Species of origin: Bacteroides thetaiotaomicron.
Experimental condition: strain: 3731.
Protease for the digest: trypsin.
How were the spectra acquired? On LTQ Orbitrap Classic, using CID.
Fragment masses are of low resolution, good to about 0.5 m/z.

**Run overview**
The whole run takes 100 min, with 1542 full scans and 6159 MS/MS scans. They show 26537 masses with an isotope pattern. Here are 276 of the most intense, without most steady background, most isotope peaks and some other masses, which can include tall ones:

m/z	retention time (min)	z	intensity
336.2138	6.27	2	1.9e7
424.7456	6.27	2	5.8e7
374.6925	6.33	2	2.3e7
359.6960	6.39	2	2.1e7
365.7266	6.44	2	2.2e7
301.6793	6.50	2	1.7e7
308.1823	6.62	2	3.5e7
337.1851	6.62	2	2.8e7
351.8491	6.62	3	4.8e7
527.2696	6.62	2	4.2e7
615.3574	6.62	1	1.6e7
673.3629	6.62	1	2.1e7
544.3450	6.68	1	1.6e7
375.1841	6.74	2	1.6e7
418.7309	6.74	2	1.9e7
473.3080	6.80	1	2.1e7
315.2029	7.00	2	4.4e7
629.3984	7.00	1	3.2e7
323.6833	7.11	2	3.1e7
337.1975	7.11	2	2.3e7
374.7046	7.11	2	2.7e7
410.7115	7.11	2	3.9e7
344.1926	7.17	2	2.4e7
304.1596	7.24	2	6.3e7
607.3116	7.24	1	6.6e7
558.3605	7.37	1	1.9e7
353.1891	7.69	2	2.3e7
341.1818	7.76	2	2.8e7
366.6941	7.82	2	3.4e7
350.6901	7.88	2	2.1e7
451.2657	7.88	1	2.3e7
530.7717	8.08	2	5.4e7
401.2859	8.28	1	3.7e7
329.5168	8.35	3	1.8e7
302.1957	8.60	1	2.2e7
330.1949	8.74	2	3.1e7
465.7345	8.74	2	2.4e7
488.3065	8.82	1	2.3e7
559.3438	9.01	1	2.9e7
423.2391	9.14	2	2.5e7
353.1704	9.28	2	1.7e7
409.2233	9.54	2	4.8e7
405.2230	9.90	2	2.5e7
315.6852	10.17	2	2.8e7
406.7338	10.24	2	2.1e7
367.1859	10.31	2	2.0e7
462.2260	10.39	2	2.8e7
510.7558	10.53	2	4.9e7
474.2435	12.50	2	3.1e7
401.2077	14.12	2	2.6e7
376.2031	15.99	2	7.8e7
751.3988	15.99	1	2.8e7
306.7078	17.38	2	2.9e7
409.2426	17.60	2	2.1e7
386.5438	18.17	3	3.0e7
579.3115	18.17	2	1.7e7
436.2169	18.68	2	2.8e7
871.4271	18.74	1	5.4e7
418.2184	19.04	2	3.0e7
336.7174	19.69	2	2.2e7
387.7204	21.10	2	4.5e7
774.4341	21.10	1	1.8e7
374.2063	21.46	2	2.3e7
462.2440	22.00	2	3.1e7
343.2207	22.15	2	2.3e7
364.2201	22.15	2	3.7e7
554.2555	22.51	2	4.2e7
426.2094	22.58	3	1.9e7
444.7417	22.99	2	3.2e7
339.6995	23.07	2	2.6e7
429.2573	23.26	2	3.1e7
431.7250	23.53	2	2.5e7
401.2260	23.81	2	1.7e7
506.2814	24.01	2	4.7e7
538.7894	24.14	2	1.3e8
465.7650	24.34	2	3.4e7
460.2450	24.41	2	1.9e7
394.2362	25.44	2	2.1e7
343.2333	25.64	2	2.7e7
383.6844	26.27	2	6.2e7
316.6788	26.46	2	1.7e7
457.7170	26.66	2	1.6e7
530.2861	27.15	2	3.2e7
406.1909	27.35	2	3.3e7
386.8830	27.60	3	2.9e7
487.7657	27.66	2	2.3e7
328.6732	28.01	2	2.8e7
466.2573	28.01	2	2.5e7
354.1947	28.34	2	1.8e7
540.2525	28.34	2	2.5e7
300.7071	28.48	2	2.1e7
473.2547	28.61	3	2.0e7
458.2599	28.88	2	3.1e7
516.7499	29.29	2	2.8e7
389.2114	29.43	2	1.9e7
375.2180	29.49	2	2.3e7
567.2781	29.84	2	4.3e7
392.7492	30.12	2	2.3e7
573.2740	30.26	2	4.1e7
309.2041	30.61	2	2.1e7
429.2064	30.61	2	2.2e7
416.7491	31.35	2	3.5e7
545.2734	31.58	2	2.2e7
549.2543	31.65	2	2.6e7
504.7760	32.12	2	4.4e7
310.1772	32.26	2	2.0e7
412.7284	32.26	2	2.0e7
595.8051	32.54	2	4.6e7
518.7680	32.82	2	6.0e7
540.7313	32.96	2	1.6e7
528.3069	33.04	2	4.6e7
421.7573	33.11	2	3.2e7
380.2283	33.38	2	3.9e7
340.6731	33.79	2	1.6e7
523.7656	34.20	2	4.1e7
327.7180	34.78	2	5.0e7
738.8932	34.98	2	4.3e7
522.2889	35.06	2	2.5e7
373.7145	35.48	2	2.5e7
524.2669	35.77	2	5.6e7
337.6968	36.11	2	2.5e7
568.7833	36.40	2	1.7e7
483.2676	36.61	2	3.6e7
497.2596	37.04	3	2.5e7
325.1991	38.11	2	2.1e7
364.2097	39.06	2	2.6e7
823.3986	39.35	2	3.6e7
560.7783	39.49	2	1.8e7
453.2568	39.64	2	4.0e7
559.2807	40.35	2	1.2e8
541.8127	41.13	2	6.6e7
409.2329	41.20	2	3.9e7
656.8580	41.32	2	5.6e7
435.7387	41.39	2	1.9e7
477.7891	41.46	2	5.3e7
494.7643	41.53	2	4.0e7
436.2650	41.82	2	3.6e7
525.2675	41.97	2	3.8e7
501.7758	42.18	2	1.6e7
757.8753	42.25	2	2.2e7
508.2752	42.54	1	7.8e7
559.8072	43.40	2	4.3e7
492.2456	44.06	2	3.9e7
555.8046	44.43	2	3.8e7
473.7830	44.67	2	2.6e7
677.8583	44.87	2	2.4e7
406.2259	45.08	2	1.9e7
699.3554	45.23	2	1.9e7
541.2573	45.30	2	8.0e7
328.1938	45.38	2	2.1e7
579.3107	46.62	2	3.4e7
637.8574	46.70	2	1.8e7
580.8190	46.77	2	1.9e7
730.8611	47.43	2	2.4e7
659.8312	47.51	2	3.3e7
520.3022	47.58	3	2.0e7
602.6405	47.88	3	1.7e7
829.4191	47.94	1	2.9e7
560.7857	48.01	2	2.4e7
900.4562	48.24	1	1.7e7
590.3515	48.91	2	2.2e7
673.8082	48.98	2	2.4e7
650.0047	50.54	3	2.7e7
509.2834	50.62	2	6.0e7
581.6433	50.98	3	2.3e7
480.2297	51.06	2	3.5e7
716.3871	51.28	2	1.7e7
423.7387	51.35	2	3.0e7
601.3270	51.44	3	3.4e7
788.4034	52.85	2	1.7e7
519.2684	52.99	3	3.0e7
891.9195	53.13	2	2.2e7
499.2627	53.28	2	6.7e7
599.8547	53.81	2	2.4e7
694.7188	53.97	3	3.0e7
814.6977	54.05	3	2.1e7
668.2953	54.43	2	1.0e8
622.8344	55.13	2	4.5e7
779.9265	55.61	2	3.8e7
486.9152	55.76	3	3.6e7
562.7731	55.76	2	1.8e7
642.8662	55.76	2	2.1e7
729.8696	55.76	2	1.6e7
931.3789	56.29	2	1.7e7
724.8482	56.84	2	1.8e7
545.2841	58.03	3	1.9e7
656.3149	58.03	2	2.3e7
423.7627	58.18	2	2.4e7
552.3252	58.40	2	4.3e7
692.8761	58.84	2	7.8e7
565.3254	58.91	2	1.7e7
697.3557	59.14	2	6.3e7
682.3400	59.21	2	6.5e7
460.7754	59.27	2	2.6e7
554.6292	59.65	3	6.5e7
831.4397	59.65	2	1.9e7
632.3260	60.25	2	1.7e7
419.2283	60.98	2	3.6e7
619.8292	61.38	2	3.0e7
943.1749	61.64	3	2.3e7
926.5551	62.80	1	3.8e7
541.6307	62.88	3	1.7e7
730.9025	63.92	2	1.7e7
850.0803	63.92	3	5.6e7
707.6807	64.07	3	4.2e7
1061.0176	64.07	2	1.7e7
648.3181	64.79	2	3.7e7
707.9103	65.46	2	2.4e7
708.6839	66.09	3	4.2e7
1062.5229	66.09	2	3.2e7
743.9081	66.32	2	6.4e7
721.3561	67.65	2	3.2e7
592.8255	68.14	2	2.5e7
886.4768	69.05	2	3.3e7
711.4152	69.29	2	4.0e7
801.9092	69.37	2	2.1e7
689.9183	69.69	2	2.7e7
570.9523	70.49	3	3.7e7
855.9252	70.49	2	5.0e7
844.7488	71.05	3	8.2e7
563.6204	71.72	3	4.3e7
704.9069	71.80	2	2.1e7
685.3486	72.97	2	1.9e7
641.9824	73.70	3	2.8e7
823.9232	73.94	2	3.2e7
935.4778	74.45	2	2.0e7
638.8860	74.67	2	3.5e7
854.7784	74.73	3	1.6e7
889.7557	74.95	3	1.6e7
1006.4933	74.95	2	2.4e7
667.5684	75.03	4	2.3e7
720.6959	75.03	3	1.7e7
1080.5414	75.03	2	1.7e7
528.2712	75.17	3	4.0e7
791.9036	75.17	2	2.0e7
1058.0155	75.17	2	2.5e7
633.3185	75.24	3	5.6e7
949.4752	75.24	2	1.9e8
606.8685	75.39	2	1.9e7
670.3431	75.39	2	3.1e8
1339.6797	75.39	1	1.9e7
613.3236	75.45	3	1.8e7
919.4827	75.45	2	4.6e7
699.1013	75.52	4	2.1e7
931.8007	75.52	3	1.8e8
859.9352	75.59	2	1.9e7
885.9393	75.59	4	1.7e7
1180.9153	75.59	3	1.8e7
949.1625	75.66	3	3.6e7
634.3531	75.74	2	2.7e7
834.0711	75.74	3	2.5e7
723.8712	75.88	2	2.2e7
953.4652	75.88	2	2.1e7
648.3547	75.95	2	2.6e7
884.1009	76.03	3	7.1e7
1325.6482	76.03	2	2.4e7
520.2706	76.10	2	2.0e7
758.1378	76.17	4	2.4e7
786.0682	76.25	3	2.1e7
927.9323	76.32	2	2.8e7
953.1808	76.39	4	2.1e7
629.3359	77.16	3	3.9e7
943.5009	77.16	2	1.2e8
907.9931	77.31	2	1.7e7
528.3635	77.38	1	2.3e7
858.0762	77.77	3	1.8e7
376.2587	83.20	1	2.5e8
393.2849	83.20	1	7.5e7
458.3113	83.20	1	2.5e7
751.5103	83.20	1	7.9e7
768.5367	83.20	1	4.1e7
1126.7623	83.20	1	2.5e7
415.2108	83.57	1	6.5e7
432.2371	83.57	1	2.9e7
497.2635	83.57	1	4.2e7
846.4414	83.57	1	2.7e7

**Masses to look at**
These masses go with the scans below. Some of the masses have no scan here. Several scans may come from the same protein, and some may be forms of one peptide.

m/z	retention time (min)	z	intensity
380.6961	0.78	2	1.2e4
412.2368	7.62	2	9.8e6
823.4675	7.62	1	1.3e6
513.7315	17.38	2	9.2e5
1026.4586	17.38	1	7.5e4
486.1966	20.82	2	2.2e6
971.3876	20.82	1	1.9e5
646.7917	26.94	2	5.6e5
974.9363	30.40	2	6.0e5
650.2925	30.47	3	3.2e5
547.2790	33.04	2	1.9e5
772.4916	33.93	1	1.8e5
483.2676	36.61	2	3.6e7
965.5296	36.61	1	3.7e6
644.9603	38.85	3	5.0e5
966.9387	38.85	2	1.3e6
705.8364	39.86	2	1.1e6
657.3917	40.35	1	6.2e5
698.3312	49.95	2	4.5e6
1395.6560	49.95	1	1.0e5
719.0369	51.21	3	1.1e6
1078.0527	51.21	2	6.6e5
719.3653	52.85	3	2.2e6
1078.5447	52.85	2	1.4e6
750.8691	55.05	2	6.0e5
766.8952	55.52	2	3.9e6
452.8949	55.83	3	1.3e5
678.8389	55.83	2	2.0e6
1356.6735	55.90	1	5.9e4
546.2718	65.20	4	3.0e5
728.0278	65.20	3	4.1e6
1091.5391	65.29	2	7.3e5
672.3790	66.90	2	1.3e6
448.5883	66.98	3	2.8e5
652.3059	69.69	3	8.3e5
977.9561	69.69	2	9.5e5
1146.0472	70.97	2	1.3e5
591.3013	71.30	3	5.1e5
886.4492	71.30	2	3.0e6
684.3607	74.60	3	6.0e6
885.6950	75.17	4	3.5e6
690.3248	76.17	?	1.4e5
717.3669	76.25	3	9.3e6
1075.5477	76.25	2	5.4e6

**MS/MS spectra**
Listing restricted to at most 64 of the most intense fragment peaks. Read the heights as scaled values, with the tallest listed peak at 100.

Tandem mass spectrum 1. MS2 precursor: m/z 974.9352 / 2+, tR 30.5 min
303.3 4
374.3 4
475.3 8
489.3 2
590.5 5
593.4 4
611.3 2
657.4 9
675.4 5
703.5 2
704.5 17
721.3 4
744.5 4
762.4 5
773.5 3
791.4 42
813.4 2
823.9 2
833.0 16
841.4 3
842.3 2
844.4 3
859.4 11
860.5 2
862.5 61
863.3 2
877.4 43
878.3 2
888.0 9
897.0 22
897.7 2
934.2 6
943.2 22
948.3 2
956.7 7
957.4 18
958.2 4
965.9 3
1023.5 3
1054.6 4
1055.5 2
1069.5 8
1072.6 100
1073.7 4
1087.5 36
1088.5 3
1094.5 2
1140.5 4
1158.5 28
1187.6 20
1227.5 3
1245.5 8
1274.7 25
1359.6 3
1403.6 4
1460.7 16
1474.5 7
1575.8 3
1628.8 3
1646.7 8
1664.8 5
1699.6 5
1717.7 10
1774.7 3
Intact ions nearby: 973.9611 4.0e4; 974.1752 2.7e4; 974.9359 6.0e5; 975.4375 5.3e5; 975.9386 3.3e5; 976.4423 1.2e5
Ions assigned:
ion	m/z
y3	303.3
y4	374.3
y5	475.3
b5	489.3
y6	590.5
b7-H2O	657.4
b7	675.4
y7	704.5
b8	762.4
y8-H2O	773.5
y8	791.4
y17++	833.0
y9-H2O	844.4
b9-H2O	859.4
y9	862.5
b9	877.4
b9 isotope	878.3
y18-H2O++	888.0
y18++	897.0
b10-NH3	957.4
b10-NH3 isotope	958.2
precursor-H2O++	965.9
y11-H2O	1054.6
b11-H2O	1069.5
y11	1072.6
y11 isotope	1073.7
b11	1087.5
b11 isotope	1088.5
b12-H2O	1140.5
b12	1158.5
y12	1187.6
b13-H2O	1227.5
b13	1245.5
y13	1274.7
b14	1359.6
y14	1403.6
y15	1460.7
b15	1474.5
b16	1575.8
b17-H2O	1628.8
y17	1664.8
b18-H2O	1699.6
b18	1717.7
Shortlist: {"GVQGM(+15.99)GESDPIASNDTAAGR": "99%"}

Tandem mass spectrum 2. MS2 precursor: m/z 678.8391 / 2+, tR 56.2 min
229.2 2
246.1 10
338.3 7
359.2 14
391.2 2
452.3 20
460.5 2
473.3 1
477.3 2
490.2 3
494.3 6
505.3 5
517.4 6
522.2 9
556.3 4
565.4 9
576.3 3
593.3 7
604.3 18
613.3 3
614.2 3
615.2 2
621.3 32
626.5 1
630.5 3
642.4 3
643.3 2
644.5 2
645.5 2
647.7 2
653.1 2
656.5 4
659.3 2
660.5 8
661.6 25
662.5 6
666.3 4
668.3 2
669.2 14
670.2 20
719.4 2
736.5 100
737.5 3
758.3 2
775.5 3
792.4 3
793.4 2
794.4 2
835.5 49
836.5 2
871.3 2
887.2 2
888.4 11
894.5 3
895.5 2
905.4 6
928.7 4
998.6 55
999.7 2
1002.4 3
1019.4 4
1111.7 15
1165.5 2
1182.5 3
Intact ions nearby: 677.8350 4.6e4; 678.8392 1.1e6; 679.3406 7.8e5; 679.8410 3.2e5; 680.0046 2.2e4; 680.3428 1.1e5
Ions assigned:
ion	m/z
b2-NH3	229.2
b2	246.1
y2	338.3
b3	359.2
y3	452.3
a4	494.3
b4-NH3	505.3
b4	522.2
y9++	556.3
y4	565.4
b5-NH3	604.3
b5	621.3
b6-H2O	660.5
precursor-H2O++	670.2
y6-NH3	719.4
y6	736.5
y6 isotope	737.5
b7-NH3	775.5
b7	792.4
y7	835.5
y7 isotope	836.5
b8-NH3	888.4
b8	905.4
y8	998.6
y8 isotope	999.7
b9-NH3	1002.4
b9	1019.4
y9	1111.7
b10	1182.5
Shortlist: {"MNIYVGNLNYR": "99%"}

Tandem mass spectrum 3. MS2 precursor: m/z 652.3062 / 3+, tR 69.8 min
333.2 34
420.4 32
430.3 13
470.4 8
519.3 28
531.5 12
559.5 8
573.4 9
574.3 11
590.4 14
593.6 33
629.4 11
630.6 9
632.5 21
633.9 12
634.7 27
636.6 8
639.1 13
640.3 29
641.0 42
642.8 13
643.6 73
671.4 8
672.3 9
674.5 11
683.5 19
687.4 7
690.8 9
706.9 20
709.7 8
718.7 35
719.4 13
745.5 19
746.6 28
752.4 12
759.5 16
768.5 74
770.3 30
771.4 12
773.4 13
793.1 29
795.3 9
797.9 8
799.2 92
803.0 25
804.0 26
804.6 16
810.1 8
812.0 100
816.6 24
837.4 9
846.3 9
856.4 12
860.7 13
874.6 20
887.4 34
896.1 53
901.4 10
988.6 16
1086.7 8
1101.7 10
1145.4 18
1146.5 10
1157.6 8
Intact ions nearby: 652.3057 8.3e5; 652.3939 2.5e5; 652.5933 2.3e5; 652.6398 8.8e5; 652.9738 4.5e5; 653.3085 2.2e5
Ions assigned:
ion	m/z
y3	333.2
y4	420.4
y5	519.3
b10++ or y6-NH3	573.4
y6	590.4
y11++	593.6
y7-H2O	629.4
y12++	642.8
b6	671.4
b12-H2O++	674.5
b12++	683.5
y13++	706.9
b13-H2O++	709.7
b13++	718.7
b7-H2O	752.4
b14-H2O++	759.5
b14++	768.5
b7	770.3
b7 isotope	771.4
b15-H2O++	803.0
b15++	812.0
b17-H2O++	896.1
b8	901.4
b10	1145.4
b10 isotope	1146.5
Shortlist: {"EGDLQQVMEDYGAVSSVK": "99%"}

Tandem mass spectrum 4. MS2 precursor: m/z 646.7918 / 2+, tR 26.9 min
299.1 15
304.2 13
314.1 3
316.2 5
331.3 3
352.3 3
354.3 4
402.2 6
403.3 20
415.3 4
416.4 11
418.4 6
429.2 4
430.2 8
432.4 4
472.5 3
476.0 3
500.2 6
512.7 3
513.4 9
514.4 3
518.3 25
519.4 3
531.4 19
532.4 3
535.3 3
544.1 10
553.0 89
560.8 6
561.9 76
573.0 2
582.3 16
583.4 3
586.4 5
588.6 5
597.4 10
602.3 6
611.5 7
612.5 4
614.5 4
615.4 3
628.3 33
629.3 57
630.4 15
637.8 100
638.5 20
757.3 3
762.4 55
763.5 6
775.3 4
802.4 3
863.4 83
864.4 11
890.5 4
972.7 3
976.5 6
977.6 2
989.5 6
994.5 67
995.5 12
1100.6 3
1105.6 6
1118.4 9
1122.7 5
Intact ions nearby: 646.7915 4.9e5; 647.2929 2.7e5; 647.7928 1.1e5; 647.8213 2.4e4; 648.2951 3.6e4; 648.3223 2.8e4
Ions assigned:
ion	m/z
b3	299.1
y2	304.2
a4	402.2
y3	403.3
b4	430.2
y7++	432.4
b5-H2O	513.4
y4	518.3
y4 isotope	519.4
b5	531.4
b5 isotope	532.4
y9-H2O++	553.0
y9++	561.9
y10++	597.4
b6-H2O	628.3
b6-NH3 or y5-H2O	629.3
precursor-H2O++	637.8
b7-H2O	757.3
y6	762.4
y6 isotope	763.5
y7	863.4
y7 isotope	864.4
b8	890.5
y8-H2O	976.5
y8-H2O isotope	977.6
b9	989.5
y8	994.5
y8 isotope	995.5
b10-H2O	1100.6
y9-NH3	1105.6
b10	1118.4
Shortlist: {"VAQMTDEDVER": "99%"}

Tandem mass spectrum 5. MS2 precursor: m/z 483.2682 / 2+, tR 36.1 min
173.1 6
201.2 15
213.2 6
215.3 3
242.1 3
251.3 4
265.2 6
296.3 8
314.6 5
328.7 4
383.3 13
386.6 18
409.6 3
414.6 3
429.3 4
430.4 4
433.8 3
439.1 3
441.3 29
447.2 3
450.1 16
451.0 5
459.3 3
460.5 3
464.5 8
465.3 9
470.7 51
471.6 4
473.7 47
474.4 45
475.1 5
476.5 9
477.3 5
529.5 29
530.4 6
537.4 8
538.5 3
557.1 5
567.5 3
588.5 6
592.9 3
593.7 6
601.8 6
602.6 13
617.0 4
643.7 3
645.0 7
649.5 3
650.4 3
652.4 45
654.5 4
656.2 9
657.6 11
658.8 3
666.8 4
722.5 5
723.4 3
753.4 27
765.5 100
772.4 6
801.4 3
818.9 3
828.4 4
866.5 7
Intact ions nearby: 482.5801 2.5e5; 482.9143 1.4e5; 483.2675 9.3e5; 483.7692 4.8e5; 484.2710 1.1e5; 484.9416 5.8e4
Ions assigned:
ion	m/z
b2	201.2
b3-H2O	296.3
y7++	383.3
b4	429.3
precursor-H2O++	474.4
y5	537.4
y5 isotope	538.5
y6	652.4
y7	765.5
y8	866.5
Shortlist: {"VTIN(+0.98)GAYVK": "98%"}

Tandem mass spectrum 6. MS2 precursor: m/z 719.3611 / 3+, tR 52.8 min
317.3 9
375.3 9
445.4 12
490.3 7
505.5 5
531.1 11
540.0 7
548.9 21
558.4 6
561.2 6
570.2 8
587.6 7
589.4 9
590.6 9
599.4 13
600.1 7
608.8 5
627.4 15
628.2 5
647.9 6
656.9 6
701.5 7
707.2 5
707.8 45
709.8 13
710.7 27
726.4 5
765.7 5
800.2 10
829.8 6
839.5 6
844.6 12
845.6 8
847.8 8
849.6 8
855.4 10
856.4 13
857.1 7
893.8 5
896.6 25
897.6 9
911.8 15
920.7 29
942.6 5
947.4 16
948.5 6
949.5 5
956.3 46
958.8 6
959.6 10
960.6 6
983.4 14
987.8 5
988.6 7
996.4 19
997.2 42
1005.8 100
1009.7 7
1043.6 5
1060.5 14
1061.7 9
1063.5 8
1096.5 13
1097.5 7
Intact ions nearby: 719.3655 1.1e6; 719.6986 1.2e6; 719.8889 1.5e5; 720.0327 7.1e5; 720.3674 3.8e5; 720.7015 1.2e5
Ions assigned:
ion	m/z
y3	317.3
y4	445.4
y10++	531.1
b10++	548.9
y5	558.4
y11++	587.6
b11-H2O++	590.6
b11++ or a6	599.4
b6	627.4
b6 isotope	628.2
b12++	656.9
b7	726.4
b15++	800.2
y8	844.6
b8	855.4
y17++	893.8
b17++	920.7
b18++	956.3
y9	959.6
y9 isotope	960.6
b9	983.4
b19++	1005.8
y10	1060.5
y10 isotope	1061.7
b10	1096.5
b10 isotope	1097.5
Shortlist: {"QIEGAQVEQITDNN(+0.98)GLQAVK": "85%", "QIEGAQVEQITDN(+0.98)NGLQAVK": "15%"}

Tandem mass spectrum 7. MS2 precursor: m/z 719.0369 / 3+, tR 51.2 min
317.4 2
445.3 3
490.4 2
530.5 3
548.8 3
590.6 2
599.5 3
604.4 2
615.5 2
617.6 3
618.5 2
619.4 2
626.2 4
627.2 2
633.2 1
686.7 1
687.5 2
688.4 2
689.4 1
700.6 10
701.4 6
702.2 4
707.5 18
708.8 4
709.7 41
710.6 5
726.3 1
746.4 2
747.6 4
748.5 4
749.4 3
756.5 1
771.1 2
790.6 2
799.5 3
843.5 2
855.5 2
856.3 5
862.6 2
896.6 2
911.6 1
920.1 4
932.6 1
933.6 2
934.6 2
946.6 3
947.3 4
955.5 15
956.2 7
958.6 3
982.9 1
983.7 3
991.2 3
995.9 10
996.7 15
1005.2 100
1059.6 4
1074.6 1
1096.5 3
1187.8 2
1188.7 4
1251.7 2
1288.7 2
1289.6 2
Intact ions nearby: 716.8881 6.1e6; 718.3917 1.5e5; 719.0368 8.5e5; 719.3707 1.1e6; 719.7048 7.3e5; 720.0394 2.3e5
Compared with scan 6, this peptide measures about 0.97 Da lighter. Recurring here: scan 6's b9, b10, b10++ and y4.
Ions assigned:
ion	m/z
y4	445.3
y10++	530.5
b10++	548.8
y6	615.5
b15++	799.5
y8	843.5
b17++	920.1
b18-H2O++	946.6
b18++ or a9	955.5
y9	958.6
b9	983.7
b19-H2O++	995.9
b19++	1005.2
y10	1059.6
b10	1096.5
Shortlist: {"QIEGAQVEQITDNNGLQAVK": "99%"}

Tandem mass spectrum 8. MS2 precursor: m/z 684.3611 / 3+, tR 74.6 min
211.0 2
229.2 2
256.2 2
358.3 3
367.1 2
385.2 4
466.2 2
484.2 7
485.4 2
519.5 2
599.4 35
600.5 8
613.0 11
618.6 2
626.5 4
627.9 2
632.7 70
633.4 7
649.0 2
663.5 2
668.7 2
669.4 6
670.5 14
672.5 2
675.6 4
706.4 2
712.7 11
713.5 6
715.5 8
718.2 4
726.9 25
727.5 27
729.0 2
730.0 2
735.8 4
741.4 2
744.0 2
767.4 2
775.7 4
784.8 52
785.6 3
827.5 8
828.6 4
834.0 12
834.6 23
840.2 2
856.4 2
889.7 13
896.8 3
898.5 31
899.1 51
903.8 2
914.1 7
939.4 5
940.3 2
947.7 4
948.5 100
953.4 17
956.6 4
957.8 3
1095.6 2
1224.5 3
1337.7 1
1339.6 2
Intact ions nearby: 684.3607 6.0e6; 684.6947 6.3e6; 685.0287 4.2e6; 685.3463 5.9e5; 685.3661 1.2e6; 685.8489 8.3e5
Ions assigned:
ion	m/z
b4	385.2
b5-H2O	466.2
y5	599.4
y5 isotope	600.5
b11++	613.0
y16+++	632.7
b12++	670.5
y6	712.7
b13++ or y12-H2O++	726.9
y12++	735.8
y13++	784.8
y7	827.5
y7 isotope	828.6
y14++	834.0
b15++	840.2
y15-H2O++	889.7
b16++	896.8
y15++	898.5
y16++	948.5
b17++	953.4
y8	956.6
y8 isotope	957.8
b10	1095.6
b11	1224.5
b12	1339.6
Shortlist: {"GVVEVPHFTEEDIPELLK": "99%"}

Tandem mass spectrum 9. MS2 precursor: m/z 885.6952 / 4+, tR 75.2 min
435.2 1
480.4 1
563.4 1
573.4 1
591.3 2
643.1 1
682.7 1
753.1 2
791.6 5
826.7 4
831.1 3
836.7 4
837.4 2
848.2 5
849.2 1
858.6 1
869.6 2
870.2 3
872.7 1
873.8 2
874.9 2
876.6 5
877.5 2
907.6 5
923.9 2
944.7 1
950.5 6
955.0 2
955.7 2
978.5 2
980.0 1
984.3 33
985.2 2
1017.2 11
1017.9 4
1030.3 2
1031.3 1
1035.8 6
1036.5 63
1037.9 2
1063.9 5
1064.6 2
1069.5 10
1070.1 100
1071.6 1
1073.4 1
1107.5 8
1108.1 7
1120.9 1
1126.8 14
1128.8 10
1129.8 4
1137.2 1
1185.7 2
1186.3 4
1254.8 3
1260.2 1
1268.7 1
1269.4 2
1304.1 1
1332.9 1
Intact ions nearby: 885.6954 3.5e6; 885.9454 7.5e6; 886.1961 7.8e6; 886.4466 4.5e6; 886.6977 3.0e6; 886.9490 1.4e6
Ions assigned:
ion	m/z
y14++	791.6
y22+++	836.7
y15++	848.2
y8	876.6
y8 isotope	877.5
y26+++	984.3
y27+++	1017.2
y18++	1036.5
y29+++	1069.5
y30+++	1107.5
y20++	1128.8
Shortlist: {"YGITGVTEIVHNPSYDVLFAEETKPGLEGFEK": "99%"}

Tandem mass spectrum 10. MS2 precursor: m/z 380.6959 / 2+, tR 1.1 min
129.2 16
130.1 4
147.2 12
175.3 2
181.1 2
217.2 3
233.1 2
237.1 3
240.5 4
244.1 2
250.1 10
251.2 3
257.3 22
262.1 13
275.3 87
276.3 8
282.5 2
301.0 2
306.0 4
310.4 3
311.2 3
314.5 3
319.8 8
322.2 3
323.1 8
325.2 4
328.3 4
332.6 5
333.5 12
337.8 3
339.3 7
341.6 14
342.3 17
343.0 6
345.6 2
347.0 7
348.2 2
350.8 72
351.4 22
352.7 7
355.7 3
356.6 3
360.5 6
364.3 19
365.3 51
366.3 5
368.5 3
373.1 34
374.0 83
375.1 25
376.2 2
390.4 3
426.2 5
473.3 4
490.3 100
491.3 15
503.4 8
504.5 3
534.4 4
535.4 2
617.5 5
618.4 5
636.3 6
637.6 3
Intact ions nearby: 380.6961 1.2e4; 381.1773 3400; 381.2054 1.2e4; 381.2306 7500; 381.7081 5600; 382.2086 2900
Ions assigned: none
Shortlist: unknown

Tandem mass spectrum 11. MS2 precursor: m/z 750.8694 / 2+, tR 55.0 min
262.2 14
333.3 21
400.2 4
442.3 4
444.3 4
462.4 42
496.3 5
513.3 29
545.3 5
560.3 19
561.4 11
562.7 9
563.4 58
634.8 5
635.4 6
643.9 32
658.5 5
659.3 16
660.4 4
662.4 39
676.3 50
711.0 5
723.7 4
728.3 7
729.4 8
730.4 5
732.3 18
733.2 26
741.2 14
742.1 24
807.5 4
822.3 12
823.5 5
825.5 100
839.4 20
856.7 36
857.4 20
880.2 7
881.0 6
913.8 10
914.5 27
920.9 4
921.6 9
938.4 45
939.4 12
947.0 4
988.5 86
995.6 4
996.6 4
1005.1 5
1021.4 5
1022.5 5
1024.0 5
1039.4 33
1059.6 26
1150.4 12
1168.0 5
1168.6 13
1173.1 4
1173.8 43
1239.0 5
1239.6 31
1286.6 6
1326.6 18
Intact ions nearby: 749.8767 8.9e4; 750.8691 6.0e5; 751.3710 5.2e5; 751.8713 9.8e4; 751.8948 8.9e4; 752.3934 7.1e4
Ions assigned:
ion	m/z
y2	262.2
y3	333.3
b4	442.3
y4-H2O	444.3
y4	462.4
b5-NH3	496.3
b5	513.3
y5-H2O	545.3
y5	563.4
y11++	643.9
b6-H2O	658.5
b6-NH3	659.3
b6-NH3 isotope	660.4
y6	662.4
b6	676.3
precursor-H2O++	742.1
y7-H2O	807.5
b7-NH3	822.3
y7	825.5
b7	839.4
b8-NH3	921.6
b8	938.4
b8 isotope	939.4
y8	988.5
y9	1059.6
b10	1168.6
y10	1173.8
b11	1239.6
y11	1286.6
b12	1326.6
Shortlist: {"DVINAYYVTEASR": "99%"}

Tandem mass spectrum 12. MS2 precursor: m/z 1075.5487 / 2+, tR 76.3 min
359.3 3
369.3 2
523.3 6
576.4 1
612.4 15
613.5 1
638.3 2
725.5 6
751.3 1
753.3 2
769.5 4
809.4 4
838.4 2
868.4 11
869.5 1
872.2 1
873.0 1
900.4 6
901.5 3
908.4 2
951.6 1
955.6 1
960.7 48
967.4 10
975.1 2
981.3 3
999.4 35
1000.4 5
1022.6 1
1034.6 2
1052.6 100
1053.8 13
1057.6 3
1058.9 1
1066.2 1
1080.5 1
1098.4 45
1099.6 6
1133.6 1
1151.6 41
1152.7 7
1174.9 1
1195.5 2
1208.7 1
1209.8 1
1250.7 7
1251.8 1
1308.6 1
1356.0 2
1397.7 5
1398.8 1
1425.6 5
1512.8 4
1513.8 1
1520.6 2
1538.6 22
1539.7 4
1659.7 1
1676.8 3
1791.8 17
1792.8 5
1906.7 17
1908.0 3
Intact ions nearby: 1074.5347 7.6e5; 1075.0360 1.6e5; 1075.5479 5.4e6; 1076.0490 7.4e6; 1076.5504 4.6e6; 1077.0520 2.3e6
Ions assigned:
ion	m/z
y3	359.3
y6	612.4
y6 isotope	613.5
b5	638.3
y7	725.5
b6	753.3
b7	900.4
b7 isotope	901.5
y17++	960.7
b8-H2O	981.3
b8	999.4
b8 isotope	1000.4
y10	1052.6
y10 isotope	1053.8
b9-H2O	1080.5
b9	1098.4
b9 isotope	1099.6
y11	1151.6
y11 isotope	1152.7
y12	1250.7
y12 isotope	1251.8
y13	1397.7
y13 isotope	1398.8
b12	1425.6
y14	1512.8
y14 isotope	1513.8
b13	1538.6
b13 isotope	1539.7
b16	1791.8
b16 isotope	1792.8
b17	1906.7
Shortlist: {"VMPYFDFVVPTELPGVDPK": "99%"}

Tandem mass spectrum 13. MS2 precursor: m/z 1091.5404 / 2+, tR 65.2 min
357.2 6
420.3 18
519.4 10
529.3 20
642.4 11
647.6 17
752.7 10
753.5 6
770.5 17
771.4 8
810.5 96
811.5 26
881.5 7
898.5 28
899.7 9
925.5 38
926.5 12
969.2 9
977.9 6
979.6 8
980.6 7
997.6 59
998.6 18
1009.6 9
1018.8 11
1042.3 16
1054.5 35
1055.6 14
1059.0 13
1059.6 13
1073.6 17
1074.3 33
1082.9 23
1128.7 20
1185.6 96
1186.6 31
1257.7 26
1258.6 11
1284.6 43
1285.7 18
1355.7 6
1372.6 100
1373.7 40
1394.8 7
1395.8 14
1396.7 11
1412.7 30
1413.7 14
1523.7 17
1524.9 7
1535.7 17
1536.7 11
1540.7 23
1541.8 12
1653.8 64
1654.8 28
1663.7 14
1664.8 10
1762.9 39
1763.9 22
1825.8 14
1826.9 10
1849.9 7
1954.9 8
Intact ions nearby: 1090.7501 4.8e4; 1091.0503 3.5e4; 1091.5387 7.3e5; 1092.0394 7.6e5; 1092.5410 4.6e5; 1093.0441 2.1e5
Compared with scan 3, this peptide measures about 227.17 Da heavier. Recurring here: scan 3's y4 and y5. Moved by the same mass: that scan's b6 to 898.5 (b8 here), b7 to 997.6 (b9 here), b8 to 1128.7 (b10 here), b10 to 1372.6 (b12 here).
Ions assigned:
ion	m/z
b3	357.2
y4	420.3
y5	519.4
b5	529.3
b6	642.4
y7	647.6
b7	770.5
b7 isotope	771.4
y8	810.5
y8 isotope	811.5
b8-NH3	881.5
b8	898.5
b8 isotope	899.7
y9	925.5
y9 isotope	926.5
b18++ or y18-H2O++	969.2
y18++	977.9
b9-H2O	979.6
b9	997.6
b9 isotope	998.6
b19++	1018.8
y19++	1042.3
y10	1054.5
y10 isotope	1055.6
precursor-H2O++	1082.9
b10	1128.7
y11	1185.6
y11 isotope	1186.6
b11	1257.7
b11 isotope	1258.6
y12	1284.6
y12 isotope	1285.7
b12-NH3	1355.7
b12	1372.6
b12 isotope	1373.7
y13-H2O	1394.8
y13-NH3	1395.8
y13-NH3 isotope	1396.7
y13	1412.7
y13 isotope	1413.7
y14-NH3	1523.7
y14-NH3 isotope	1524.9
b13	1535.7
b13 isotope	1536.7
y14	1540.7
y14 isotope	1541.8
y15	1653.8
y15 isotope	1654.8
b15	1663.7
b15 isotope	1664.8
b16	1762.9
b16 isotope	1763.9
y17	1825.8
y17 isotope	1826.9
b17	1849.9
y18	1954.9
Shortlist: {"VKEGDLQQVMEDYGAVSSVK": "99%"}

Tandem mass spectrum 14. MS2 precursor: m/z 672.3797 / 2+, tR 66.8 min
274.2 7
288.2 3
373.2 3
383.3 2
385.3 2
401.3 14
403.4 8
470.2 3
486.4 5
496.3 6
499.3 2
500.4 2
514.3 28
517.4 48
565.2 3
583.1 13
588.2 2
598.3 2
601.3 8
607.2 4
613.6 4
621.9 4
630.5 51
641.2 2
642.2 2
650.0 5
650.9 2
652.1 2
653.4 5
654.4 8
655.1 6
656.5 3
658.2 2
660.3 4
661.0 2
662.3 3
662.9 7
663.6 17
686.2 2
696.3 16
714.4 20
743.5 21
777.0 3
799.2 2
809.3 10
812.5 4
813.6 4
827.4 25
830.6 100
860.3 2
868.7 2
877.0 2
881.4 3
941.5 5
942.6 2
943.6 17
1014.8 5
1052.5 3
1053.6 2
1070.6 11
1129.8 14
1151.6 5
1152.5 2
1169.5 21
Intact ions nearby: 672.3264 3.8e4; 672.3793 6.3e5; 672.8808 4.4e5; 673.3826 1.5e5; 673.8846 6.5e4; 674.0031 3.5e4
Ions assigned:
ion	m/z
y2	274.2
a4	373.2
b4-H2O	383.3
b4	401.3
y3	403.4
a5	486.4
b5-H2O	496.3
b5	514.3
y4	517.4
b6	601.3
y5	630.5
precursor-H2O++	663.6
b7-H2O	696.3
b7	714.4
y6	743.5
y7-H2O	812.5
b8	827.4
y7	830.6
b9	941.5
b9 isotope	942.6
y8	943.6
y9	1014.8
b10-H2O	1052.5
b10	1070.6
y10	1129.8
b11-H2O	1151.6
b11	1169.5
Shortlist: {"ITDAISLINEVR": "99%"}

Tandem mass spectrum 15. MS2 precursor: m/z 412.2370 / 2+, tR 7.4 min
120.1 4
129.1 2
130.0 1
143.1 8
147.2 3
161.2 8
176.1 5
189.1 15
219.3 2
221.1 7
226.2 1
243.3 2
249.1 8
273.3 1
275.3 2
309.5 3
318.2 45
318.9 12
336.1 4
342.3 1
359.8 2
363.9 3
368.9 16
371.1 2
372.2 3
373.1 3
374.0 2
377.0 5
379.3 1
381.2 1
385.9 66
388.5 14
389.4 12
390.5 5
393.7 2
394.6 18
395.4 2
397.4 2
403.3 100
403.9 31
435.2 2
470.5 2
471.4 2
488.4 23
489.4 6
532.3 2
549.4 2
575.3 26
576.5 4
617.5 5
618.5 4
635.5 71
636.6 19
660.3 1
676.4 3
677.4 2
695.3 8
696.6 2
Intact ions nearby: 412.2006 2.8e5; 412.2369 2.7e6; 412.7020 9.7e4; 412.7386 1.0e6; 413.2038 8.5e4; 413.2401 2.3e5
Ions assigned:
ion	m/z
Imm-F	120.1
y1-H2O	129.1
y1	147.2
a2	161.2
b2	189.1
b3-H2O or y5++	318.2
b3	336.1
y6++	368.9
y3-NH3	372.2
precursor-H2O++	403.3
y4	488.4
y4 isotope	489.4
y5-H2O	617.5
y5	635.5
y5 isotope	636.6
Shortlist: {"STFVNKK": "99%"}

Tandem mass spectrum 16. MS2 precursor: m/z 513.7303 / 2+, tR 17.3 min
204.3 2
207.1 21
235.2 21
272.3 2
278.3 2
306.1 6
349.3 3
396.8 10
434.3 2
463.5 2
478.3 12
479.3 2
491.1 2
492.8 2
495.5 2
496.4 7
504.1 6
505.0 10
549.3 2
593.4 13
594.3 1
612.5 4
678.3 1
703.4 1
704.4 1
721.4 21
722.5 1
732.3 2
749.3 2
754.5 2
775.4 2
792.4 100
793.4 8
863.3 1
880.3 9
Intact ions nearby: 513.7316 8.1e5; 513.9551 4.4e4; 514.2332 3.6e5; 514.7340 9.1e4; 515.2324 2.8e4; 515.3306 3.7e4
Ions assigned:
ion	m/z
a2	207.1
b2	235.2
b3	306.1
y3	349.3
y7++	396.8
b4	434.3
y4	478.3
y4 isotope	479.3
precursor-H2O++	505.0
b5	549.3
y5	593.4
y5 isotope	594.3
b6	678.3
y6-H2O	703.4
y6	721.4
y6 isotope	722.5
b7	749.3
y7	792.4
y7 isotope	793.4
b8	880.3
Shortlist: {"AYAQDEAMK": "99%"}

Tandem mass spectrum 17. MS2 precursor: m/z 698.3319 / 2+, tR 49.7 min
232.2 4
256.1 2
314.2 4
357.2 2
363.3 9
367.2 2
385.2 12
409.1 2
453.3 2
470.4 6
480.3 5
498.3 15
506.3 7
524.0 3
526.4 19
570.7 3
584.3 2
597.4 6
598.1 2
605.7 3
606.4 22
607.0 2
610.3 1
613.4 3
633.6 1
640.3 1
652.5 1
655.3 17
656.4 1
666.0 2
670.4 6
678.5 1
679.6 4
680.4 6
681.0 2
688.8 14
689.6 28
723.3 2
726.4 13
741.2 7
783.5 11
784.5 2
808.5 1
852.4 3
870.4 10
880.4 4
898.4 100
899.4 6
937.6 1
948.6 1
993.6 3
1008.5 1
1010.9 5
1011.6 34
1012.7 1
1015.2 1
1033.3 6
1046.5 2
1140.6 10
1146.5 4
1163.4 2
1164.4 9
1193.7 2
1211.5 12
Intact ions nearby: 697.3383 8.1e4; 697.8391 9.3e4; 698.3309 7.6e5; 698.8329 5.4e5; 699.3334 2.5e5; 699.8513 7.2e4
Ions assigned:
ion	m/z
y2	232.2
b3	256.1
a4	357.2
y3	363.3
b4-H2O	367.2
b4	385.2
a5	470.4
b5-H2O	480.3
b5	498.3
y9++	506.3
y4	526.4
y11++	606.4
b6	613.4
y5	655.3
y5 isotope	656.4
b7	670.4
precursor-H2O++	689.6
b8-H2O	723.3
y6	726.4
y7	783.5
y7 isotope	784.5
b9-H2O	852.4
b9	870.4
y8-H2O	880.4
y8	898.4
y8 isotope	899.4
y9-H2O	993.6
y9	1011.6
y9 isotope	1012.7
y10	1140.6
b11-H2O	1146.5
b11	1164.4
y11	1211.5
Shortlist: {"AIAELN(+0.98)GAEYMGR": "99%"}

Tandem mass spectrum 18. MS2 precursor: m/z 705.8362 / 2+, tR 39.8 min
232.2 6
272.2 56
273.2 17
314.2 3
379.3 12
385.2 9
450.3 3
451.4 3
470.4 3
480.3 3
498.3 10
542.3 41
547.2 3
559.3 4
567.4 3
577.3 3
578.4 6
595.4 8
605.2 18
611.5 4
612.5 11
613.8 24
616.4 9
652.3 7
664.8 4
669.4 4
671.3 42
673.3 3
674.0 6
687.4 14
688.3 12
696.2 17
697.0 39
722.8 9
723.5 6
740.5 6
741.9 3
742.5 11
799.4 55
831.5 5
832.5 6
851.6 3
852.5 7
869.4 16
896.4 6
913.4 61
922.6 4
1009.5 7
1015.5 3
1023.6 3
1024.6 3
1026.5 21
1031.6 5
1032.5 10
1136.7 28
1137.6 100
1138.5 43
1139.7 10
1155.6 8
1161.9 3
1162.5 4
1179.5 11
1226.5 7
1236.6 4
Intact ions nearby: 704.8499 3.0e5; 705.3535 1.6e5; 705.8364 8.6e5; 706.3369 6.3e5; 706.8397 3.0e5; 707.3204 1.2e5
Compared with scan 17, the neutral mass is about 15.01 Da heavier. Shared peaks include scan 17's b4, b5 and y2. Shifted by that mass: that scan's b11 to 1179.5, y8 to 913.4, y9 to 1026.5, y10 to 1155.6, y11 to 1226.5.
Ions assigned:
ion	m/z
y2	232.2
y3	379.3
b4	385.2
a5	470.4
b5-H2O	480.3
b5	498.3
y4	542.3
y10++	578.4
b6-NH3	595.4
b6	612.5
y11++	613.8
b7-NH3	652.3
b7	669.4
y5	671.3
precursor-H2O++	697.0
b8-NH3	723.5
b8	740.5
y6	742.5
y7	799.4
b9-H2O	851.6
b9-NH3	852.5
b9	869.4
y8-NH3	896.4
y8	913.4
y9-NH3	1009.5
b10-NH3	1015.5
y9	1026.5
b10	1032.5
y10	1155.6
b11-NH3	1162.5
b11	1179.5
y11	1226.5
b12	1236.6
Shortlist: {"AIAELNGAEYM(+15.99)GR": "99%"}

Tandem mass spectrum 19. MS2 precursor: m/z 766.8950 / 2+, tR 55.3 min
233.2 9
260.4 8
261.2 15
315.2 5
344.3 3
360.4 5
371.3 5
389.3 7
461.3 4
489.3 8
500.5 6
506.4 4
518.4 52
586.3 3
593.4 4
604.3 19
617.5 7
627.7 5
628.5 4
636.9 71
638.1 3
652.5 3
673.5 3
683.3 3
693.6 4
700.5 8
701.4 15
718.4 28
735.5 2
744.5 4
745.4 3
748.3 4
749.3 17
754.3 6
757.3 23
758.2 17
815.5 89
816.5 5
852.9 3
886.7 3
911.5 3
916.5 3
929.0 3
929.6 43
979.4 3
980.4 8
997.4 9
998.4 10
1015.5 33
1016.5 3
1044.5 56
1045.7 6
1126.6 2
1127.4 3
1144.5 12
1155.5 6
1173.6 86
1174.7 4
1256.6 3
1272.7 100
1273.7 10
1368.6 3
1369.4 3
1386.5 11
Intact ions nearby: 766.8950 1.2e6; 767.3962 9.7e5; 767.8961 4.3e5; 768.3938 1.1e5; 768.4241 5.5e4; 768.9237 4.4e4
Ions assigned:
ion	m/z
a2	233.2
y2	260.4
b2	261.2
b3	360.4
y3-H2O	371.3
y3	389.3
a4	461.3
b4	489.3
y4	518.4
b5-H2O	586.3
b5	604.3
y5	617.5
y11++	636.9
y12++	693.6
b6-NH3 or y6-NH3	701.4
b6 or y6	718.4
y7	815.5
y7 isotope	816.5
y8-H2O	911.5
b8	916.5
y8	929.6
b9-H2O	997.4
b9-NH3	998.4
b9	1015.5
b9 isotope	1016.5
y9	1044.5
y9 isotope	1045.7
b10-H2O	1126.6
b10-NH3	1127.4
b10	1144.5
y10-H2O	1155.5
y10	1173.6
y10 isotope	1174.7
b11-NH3	1256.6
y11	1272.7
b12	1386.5
Shortlist: {"FIVEDNPTVEELK": "99%"}

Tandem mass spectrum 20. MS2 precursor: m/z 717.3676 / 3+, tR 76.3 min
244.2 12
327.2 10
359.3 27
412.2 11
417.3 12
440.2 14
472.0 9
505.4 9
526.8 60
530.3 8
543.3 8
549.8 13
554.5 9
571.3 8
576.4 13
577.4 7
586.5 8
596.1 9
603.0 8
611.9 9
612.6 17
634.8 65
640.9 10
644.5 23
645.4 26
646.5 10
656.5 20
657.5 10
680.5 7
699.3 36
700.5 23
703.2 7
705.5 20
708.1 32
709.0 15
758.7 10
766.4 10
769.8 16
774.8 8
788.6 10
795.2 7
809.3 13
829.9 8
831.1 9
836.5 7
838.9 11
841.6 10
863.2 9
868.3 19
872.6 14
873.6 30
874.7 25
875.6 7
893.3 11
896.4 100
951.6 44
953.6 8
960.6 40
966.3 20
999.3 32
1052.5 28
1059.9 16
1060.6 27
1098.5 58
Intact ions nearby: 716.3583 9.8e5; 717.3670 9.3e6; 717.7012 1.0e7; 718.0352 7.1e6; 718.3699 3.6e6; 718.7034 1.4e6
The same neutral mass as scan 12, in a different charge state and at about the same time. The peaks in common include scan 12's b8, b9, y3, y10 and y17++.
Ions assigned:
ion	m/z
y2	244.2
y3	359.3
y4-H2O	440.2
y10++	526.8
b9++	549.8
y11++	576.4
y13++	699.3
b13++	769.8
y8-H2O	836.5
b16++	896.4
y17-H2O++	951.6
y17++	960.6
b8	999.3
y10	1052.5
b9	1098.5
Shortlist: {"VMPYFDFVVPTELPGVDPK": "90%"}

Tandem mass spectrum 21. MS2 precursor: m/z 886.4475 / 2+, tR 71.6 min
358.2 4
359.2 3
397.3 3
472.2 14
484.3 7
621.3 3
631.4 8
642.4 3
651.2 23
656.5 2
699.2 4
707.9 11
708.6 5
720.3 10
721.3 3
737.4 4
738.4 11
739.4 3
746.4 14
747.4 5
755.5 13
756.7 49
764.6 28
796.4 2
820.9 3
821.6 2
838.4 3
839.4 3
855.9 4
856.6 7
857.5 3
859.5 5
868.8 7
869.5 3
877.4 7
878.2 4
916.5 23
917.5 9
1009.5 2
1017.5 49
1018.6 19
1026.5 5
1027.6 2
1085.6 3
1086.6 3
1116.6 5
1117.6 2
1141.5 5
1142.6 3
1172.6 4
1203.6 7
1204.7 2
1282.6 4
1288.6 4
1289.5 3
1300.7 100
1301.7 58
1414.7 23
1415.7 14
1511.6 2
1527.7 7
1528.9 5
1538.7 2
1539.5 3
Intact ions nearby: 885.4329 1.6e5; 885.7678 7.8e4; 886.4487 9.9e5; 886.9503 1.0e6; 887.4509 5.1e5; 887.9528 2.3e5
Ions assigned:
ion	m/z
b3	358.2
y3	397.3
b4	472.2
y4	484.3
y5	631.4
y12++	651.2
b6	656.5
y13++	707.9
b7-H2O	737.4
b7-NH3	738.4
b7-NH3 isotope	739.4
y6	746.4
y6 isotope	747.4
b7	755.5
y14++	764.6
b8-NH3	839.4
b8	856.6
b8 isotope	857.5
y7	859.5
y8	916.5
y8 isotope	917.5
y9	1017.5
y9 isotope	1018.6
b10	1026.5
b10 isotope	1027.6
y10	1116.6
y10 isotope	1117.6
b11	1141.5
b11 isotope	1142.6
y11	1203.6
y11 isotope	1204.7
y12-H2O	1282.6
b12	1288.6
b12 isotope	1289.5
y12	1300.7
y12 isotope	1301.7
y13	1414.7
y13 isotope	1415.7
y14	1527.7
y14 isotope	1528.9
b14	1538.7
Shortlist: {"MILNPSVTGLDFSYSK": "99%"}

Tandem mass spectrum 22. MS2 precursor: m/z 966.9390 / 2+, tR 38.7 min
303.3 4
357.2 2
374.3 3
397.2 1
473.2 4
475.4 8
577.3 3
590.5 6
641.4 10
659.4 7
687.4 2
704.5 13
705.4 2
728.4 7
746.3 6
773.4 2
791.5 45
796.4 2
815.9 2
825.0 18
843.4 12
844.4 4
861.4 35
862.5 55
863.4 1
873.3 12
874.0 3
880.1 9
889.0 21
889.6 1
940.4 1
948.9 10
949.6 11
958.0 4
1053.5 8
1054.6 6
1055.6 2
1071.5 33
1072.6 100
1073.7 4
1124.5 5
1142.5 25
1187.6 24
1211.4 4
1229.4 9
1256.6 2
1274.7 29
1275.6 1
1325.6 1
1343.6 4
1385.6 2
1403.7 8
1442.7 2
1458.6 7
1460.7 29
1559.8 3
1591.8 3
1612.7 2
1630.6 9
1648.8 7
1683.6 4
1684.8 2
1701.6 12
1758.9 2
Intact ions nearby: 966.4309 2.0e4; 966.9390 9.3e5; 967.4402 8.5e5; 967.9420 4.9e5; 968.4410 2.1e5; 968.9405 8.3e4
Relative to scan 1, the neutral mass is about 15.99 Da lighter. Recurring here: that scan's y7, y8, y9, y11, y12, y13, y14 and y15. Shifted by that mass: scan 1's b5 to 473.2, b7 to 659.4, b8 to 746.3, b9 to 861.4, b11 to 1071.5.
Ions assigned:
ion	m/z
y3	303.3
y4	374.3
b5	473.2
y5	475.4
y6	590.5
b7-H2O	641.4
b7	659.4
y7-NH3	687.4
y7	704.5
y7 isotope	705.4
b8-H2O	728.4
b8	746.3
y8	791.5
y17++	825.0
b9-H2O	843.4
b9	861.4
y9	862.5
y9 isotope	863.4
y18-H2O++	880.1
y18++	889.0
b10-H2O	940.4
precursor-H2O++	958.0
b11-H2O	1053.5
b11	1071.5
y11	1072.6
y11 isotope	1073.7
b12-H2O	1124.5
b12	1142.5
y12	1187.6
b13-H2O	1211.4
b13	1229.4
y13-H2O	1256.6
y13	1274.7
y13 isotope	1275.6
b14-H2O	1325.6
b14	1343.6
y14-H2O	1385.6
y14	1403.7
y15-H2O	1442.7
b15	1458.6
y15	1460.7
b16	1559.8
y16	1591.8
b17-H2O	1612.7
b17	1630.6
y17	1648.8
b18-H2O	1683.6
b18	1701.6
Shortlist: {"GVQGMGESDPIASNDTAAGR": "99%"}

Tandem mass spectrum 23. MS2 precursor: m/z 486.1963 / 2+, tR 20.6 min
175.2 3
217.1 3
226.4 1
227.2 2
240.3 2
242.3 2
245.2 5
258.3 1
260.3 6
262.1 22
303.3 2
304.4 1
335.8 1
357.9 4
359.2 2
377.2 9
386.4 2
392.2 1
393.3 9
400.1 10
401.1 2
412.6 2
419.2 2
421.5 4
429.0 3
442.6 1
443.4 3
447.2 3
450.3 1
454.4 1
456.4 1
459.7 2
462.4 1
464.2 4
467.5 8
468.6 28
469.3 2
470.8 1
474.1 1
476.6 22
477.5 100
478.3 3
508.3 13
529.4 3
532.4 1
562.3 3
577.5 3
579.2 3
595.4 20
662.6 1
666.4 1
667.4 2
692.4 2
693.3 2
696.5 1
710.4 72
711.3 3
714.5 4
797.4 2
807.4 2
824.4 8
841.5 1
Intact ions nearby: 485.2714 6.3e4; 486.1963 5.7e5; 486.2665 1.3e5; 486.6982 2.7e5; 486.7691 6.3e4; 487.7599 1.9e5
Ions assigned:
ion	m/z
y1	175.2
y2 or b2	262.1
b3	377.2
y3	393.3
b4-NH3	447.2
b4	464.2
precursor-H2O++	477.5
y4	508.3
b5-NH3	562.3
b5	579.2
y5	595.4
y6	710.4
y6 isotope	711.3
y7-NH3	807.4
y7	824.4
Shortlist: {"FNDSDMSR": "99%"}

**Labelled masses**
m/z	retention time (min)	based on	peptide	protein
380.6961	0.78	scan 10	not assigned	-
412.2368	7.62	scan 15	STFVNKK	rpsJ
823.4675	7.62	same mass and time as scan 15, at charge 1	STFVNKK	rpsJ
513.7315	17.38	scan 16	AYAQDEAMK	Glycan metabolism protein RagB (A0A679H9T2)
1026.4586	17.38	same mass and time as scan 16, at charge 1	AYAQDEAMK	Glycan metabolism protein RagB (A0A679H9T2)
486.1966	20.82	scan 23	FNDSDMSR	Outer membrane beta-barrel protein (A0A0N7I9R7)
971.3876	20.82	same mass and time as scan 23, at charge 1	FNDSDMSR	Outer membrane beta-barrel protein (A0A0N7I9R7)
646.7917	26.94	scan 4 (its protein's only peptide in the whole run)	VAQMTDEDVER	DNA-3-methyladenine glycosylase I (A0A943DZH4) (rests on one peptide)
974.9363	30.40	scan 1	GVQGM(+15.99)GESDPIASNDTAAGR	OmpA family protein (A0A415LZ68)
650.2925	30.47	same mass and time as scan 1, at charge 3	GVQGM(+15.99)GESDPIASNDTAAGR	OmpA family protein (A0A415LZ68)
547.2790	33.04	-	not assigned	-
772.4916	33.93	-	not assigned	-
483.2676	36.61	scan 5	VTIN(+0.98)GAYVK	hslR
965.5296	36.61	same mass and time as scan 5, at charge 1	VTIN(+0.98)GAYVK	hslR
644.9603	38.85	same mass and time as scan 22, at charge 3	GVQGMGESDPIASNDTAAGR	OmpA family protein (A0A415LZ68)
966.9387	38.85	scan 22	GVQGMGESDPIASNDTAAGR	OmpA family protein (A0A415LZ68)
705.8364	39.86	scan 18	AIAELNGAEYM(+15.99)GR	RNA-binding protein (A0A0P0FAI0)
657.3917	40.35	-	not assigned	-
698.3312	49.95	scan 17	AIAELN(+0.98)GAEYMGR	RNA-binding protein (A0A0P0FAI0)
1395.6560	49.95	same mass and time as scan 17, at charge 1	AIAELN(+0.98)GAEYMGR	RNA-binding protein (A0A0P0FAI0)
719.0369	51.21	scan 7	QIEGAQVEQITDNNGLQAVK	OmpA family protein (A0A415LZ68)
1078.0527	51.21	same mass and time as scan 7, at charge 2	QIEGAQVEQITDNNGLQAVK	OmpA family protein (A0A415LZ68)
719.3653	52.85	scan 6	QIEGAQVEQITDNN(+0.98)GLQAVK (site uncertain)	OmpA family protein (A0A415LZ68)
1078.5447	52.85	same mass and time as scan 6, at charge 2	QIEGAQVEQITDNN(+0.98)GLQAVK (site uncertain)	OmpA family protein (A0A415LZ68)
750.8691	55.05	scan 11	DVINAYYVTEASR	Glycan metabolism protein RagB (A0A679H9T2)
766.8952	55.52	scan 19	FIVEDNPTVEELK	spxA
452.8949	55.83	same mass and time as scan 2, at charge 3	MNIYVGNLNYR	RNA-binding protein (A0A0P0FAI0)
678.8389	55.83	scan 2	MNIYVGNLNYR	RNA-binding protein (A0A0P0FAI0)
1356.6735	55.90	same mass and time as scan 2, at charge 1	MNIYVGNLNYR	RNA-binding protein (A0A0P0FAI0)
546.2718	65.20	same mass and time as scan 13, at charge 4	VKEGDLQQVMEDYGAVSSVK	RNA-binding protein (A0A0P0FAI0)
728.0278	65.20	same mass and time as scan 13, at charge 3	VKEGDLQQVMEDYGAVSSVK	RNA-binding protein (A0A0P0FAI0)
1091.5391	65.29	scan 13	VKEGDLQQVMEDYGAVSSVK	RNA-binding protein (A0A0P0FAI0)
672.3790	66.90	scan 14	ITDAISLINEVR	Glycan metabolism protein RagB (A0A679H9T2)
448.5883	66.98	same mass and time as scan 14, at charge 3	ITDAISLINEVR	Glycan metabolism protein RagB (A0A679H9T2)
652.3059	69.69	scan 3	EGDLQQVMEDYGAVSSVK	RNA-binding protein (A0A0P0FAI0)
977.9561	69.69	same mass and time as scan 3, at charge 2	EGDLQQVMEDYGAVSSVK	RNA-binding protein (A0A0P0FAI0)
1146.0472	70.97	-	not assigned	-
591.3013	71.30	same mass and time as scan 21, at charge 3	MILNPSVTGLDFSYSK	Outer membrane beta-barrel protein (A0A0N7I9R7)
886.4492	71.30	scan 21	MILNPSVTGLDFSYSK	Outer membrane beta-barrel protein (A0A0N7I9R7)
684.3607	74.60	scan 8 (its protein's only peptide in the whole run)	GVVEVPHFTEEDIPELLK	DUF4943 domain-containing protein (A0A139KPP5) (rests on one peptide)
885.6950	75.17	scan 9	YGITGVTEIVHNPSYDVLFAEETKPGLEGFEK	pckA
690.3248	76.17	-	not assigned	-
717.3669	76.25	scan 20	VMPYFDFVVPTELPGVDPK	pckA
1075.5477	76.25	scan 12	VMPYFDFVVPTELPGVDPK	pckA

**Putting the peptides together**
- Scans 1, 6, 7 and 22: 2 peptides of OmpA family protein (DW011_15625, A0A415LZ68). These scans cover residues 113-132 and 222-241 of its 266 residues.
- Scans 2, 3, 13, 17 and 18: 4 peptides of RNA-binding protein (BatF92_03340, A0A0P0FAI0). These scans cover residues 1-31 and 58-70 of its 81 residues.
- Scans 9, 12 and 20: 2 peptides of Phosphoenolpyruvate carboxykinase (ATP) (pckA, Q8A414). These scans cover residues 9-40 and 469-487 of its 535 residues.
- Scans 11, 14 and 16: 3 peptides of Glycan metabolism protein RagB (BatF92_31160, A0A679H9T2). These scans cover residues 446-457, 487-495 and 523-535 of its 572 residues.
- Scans 21 and 23: 2 peptides of Outer membrane beta-barrel protein (DW011_16180, A0A0N7I9R7). These scans cover residues 26-41 and 143-150 of its 161 residues.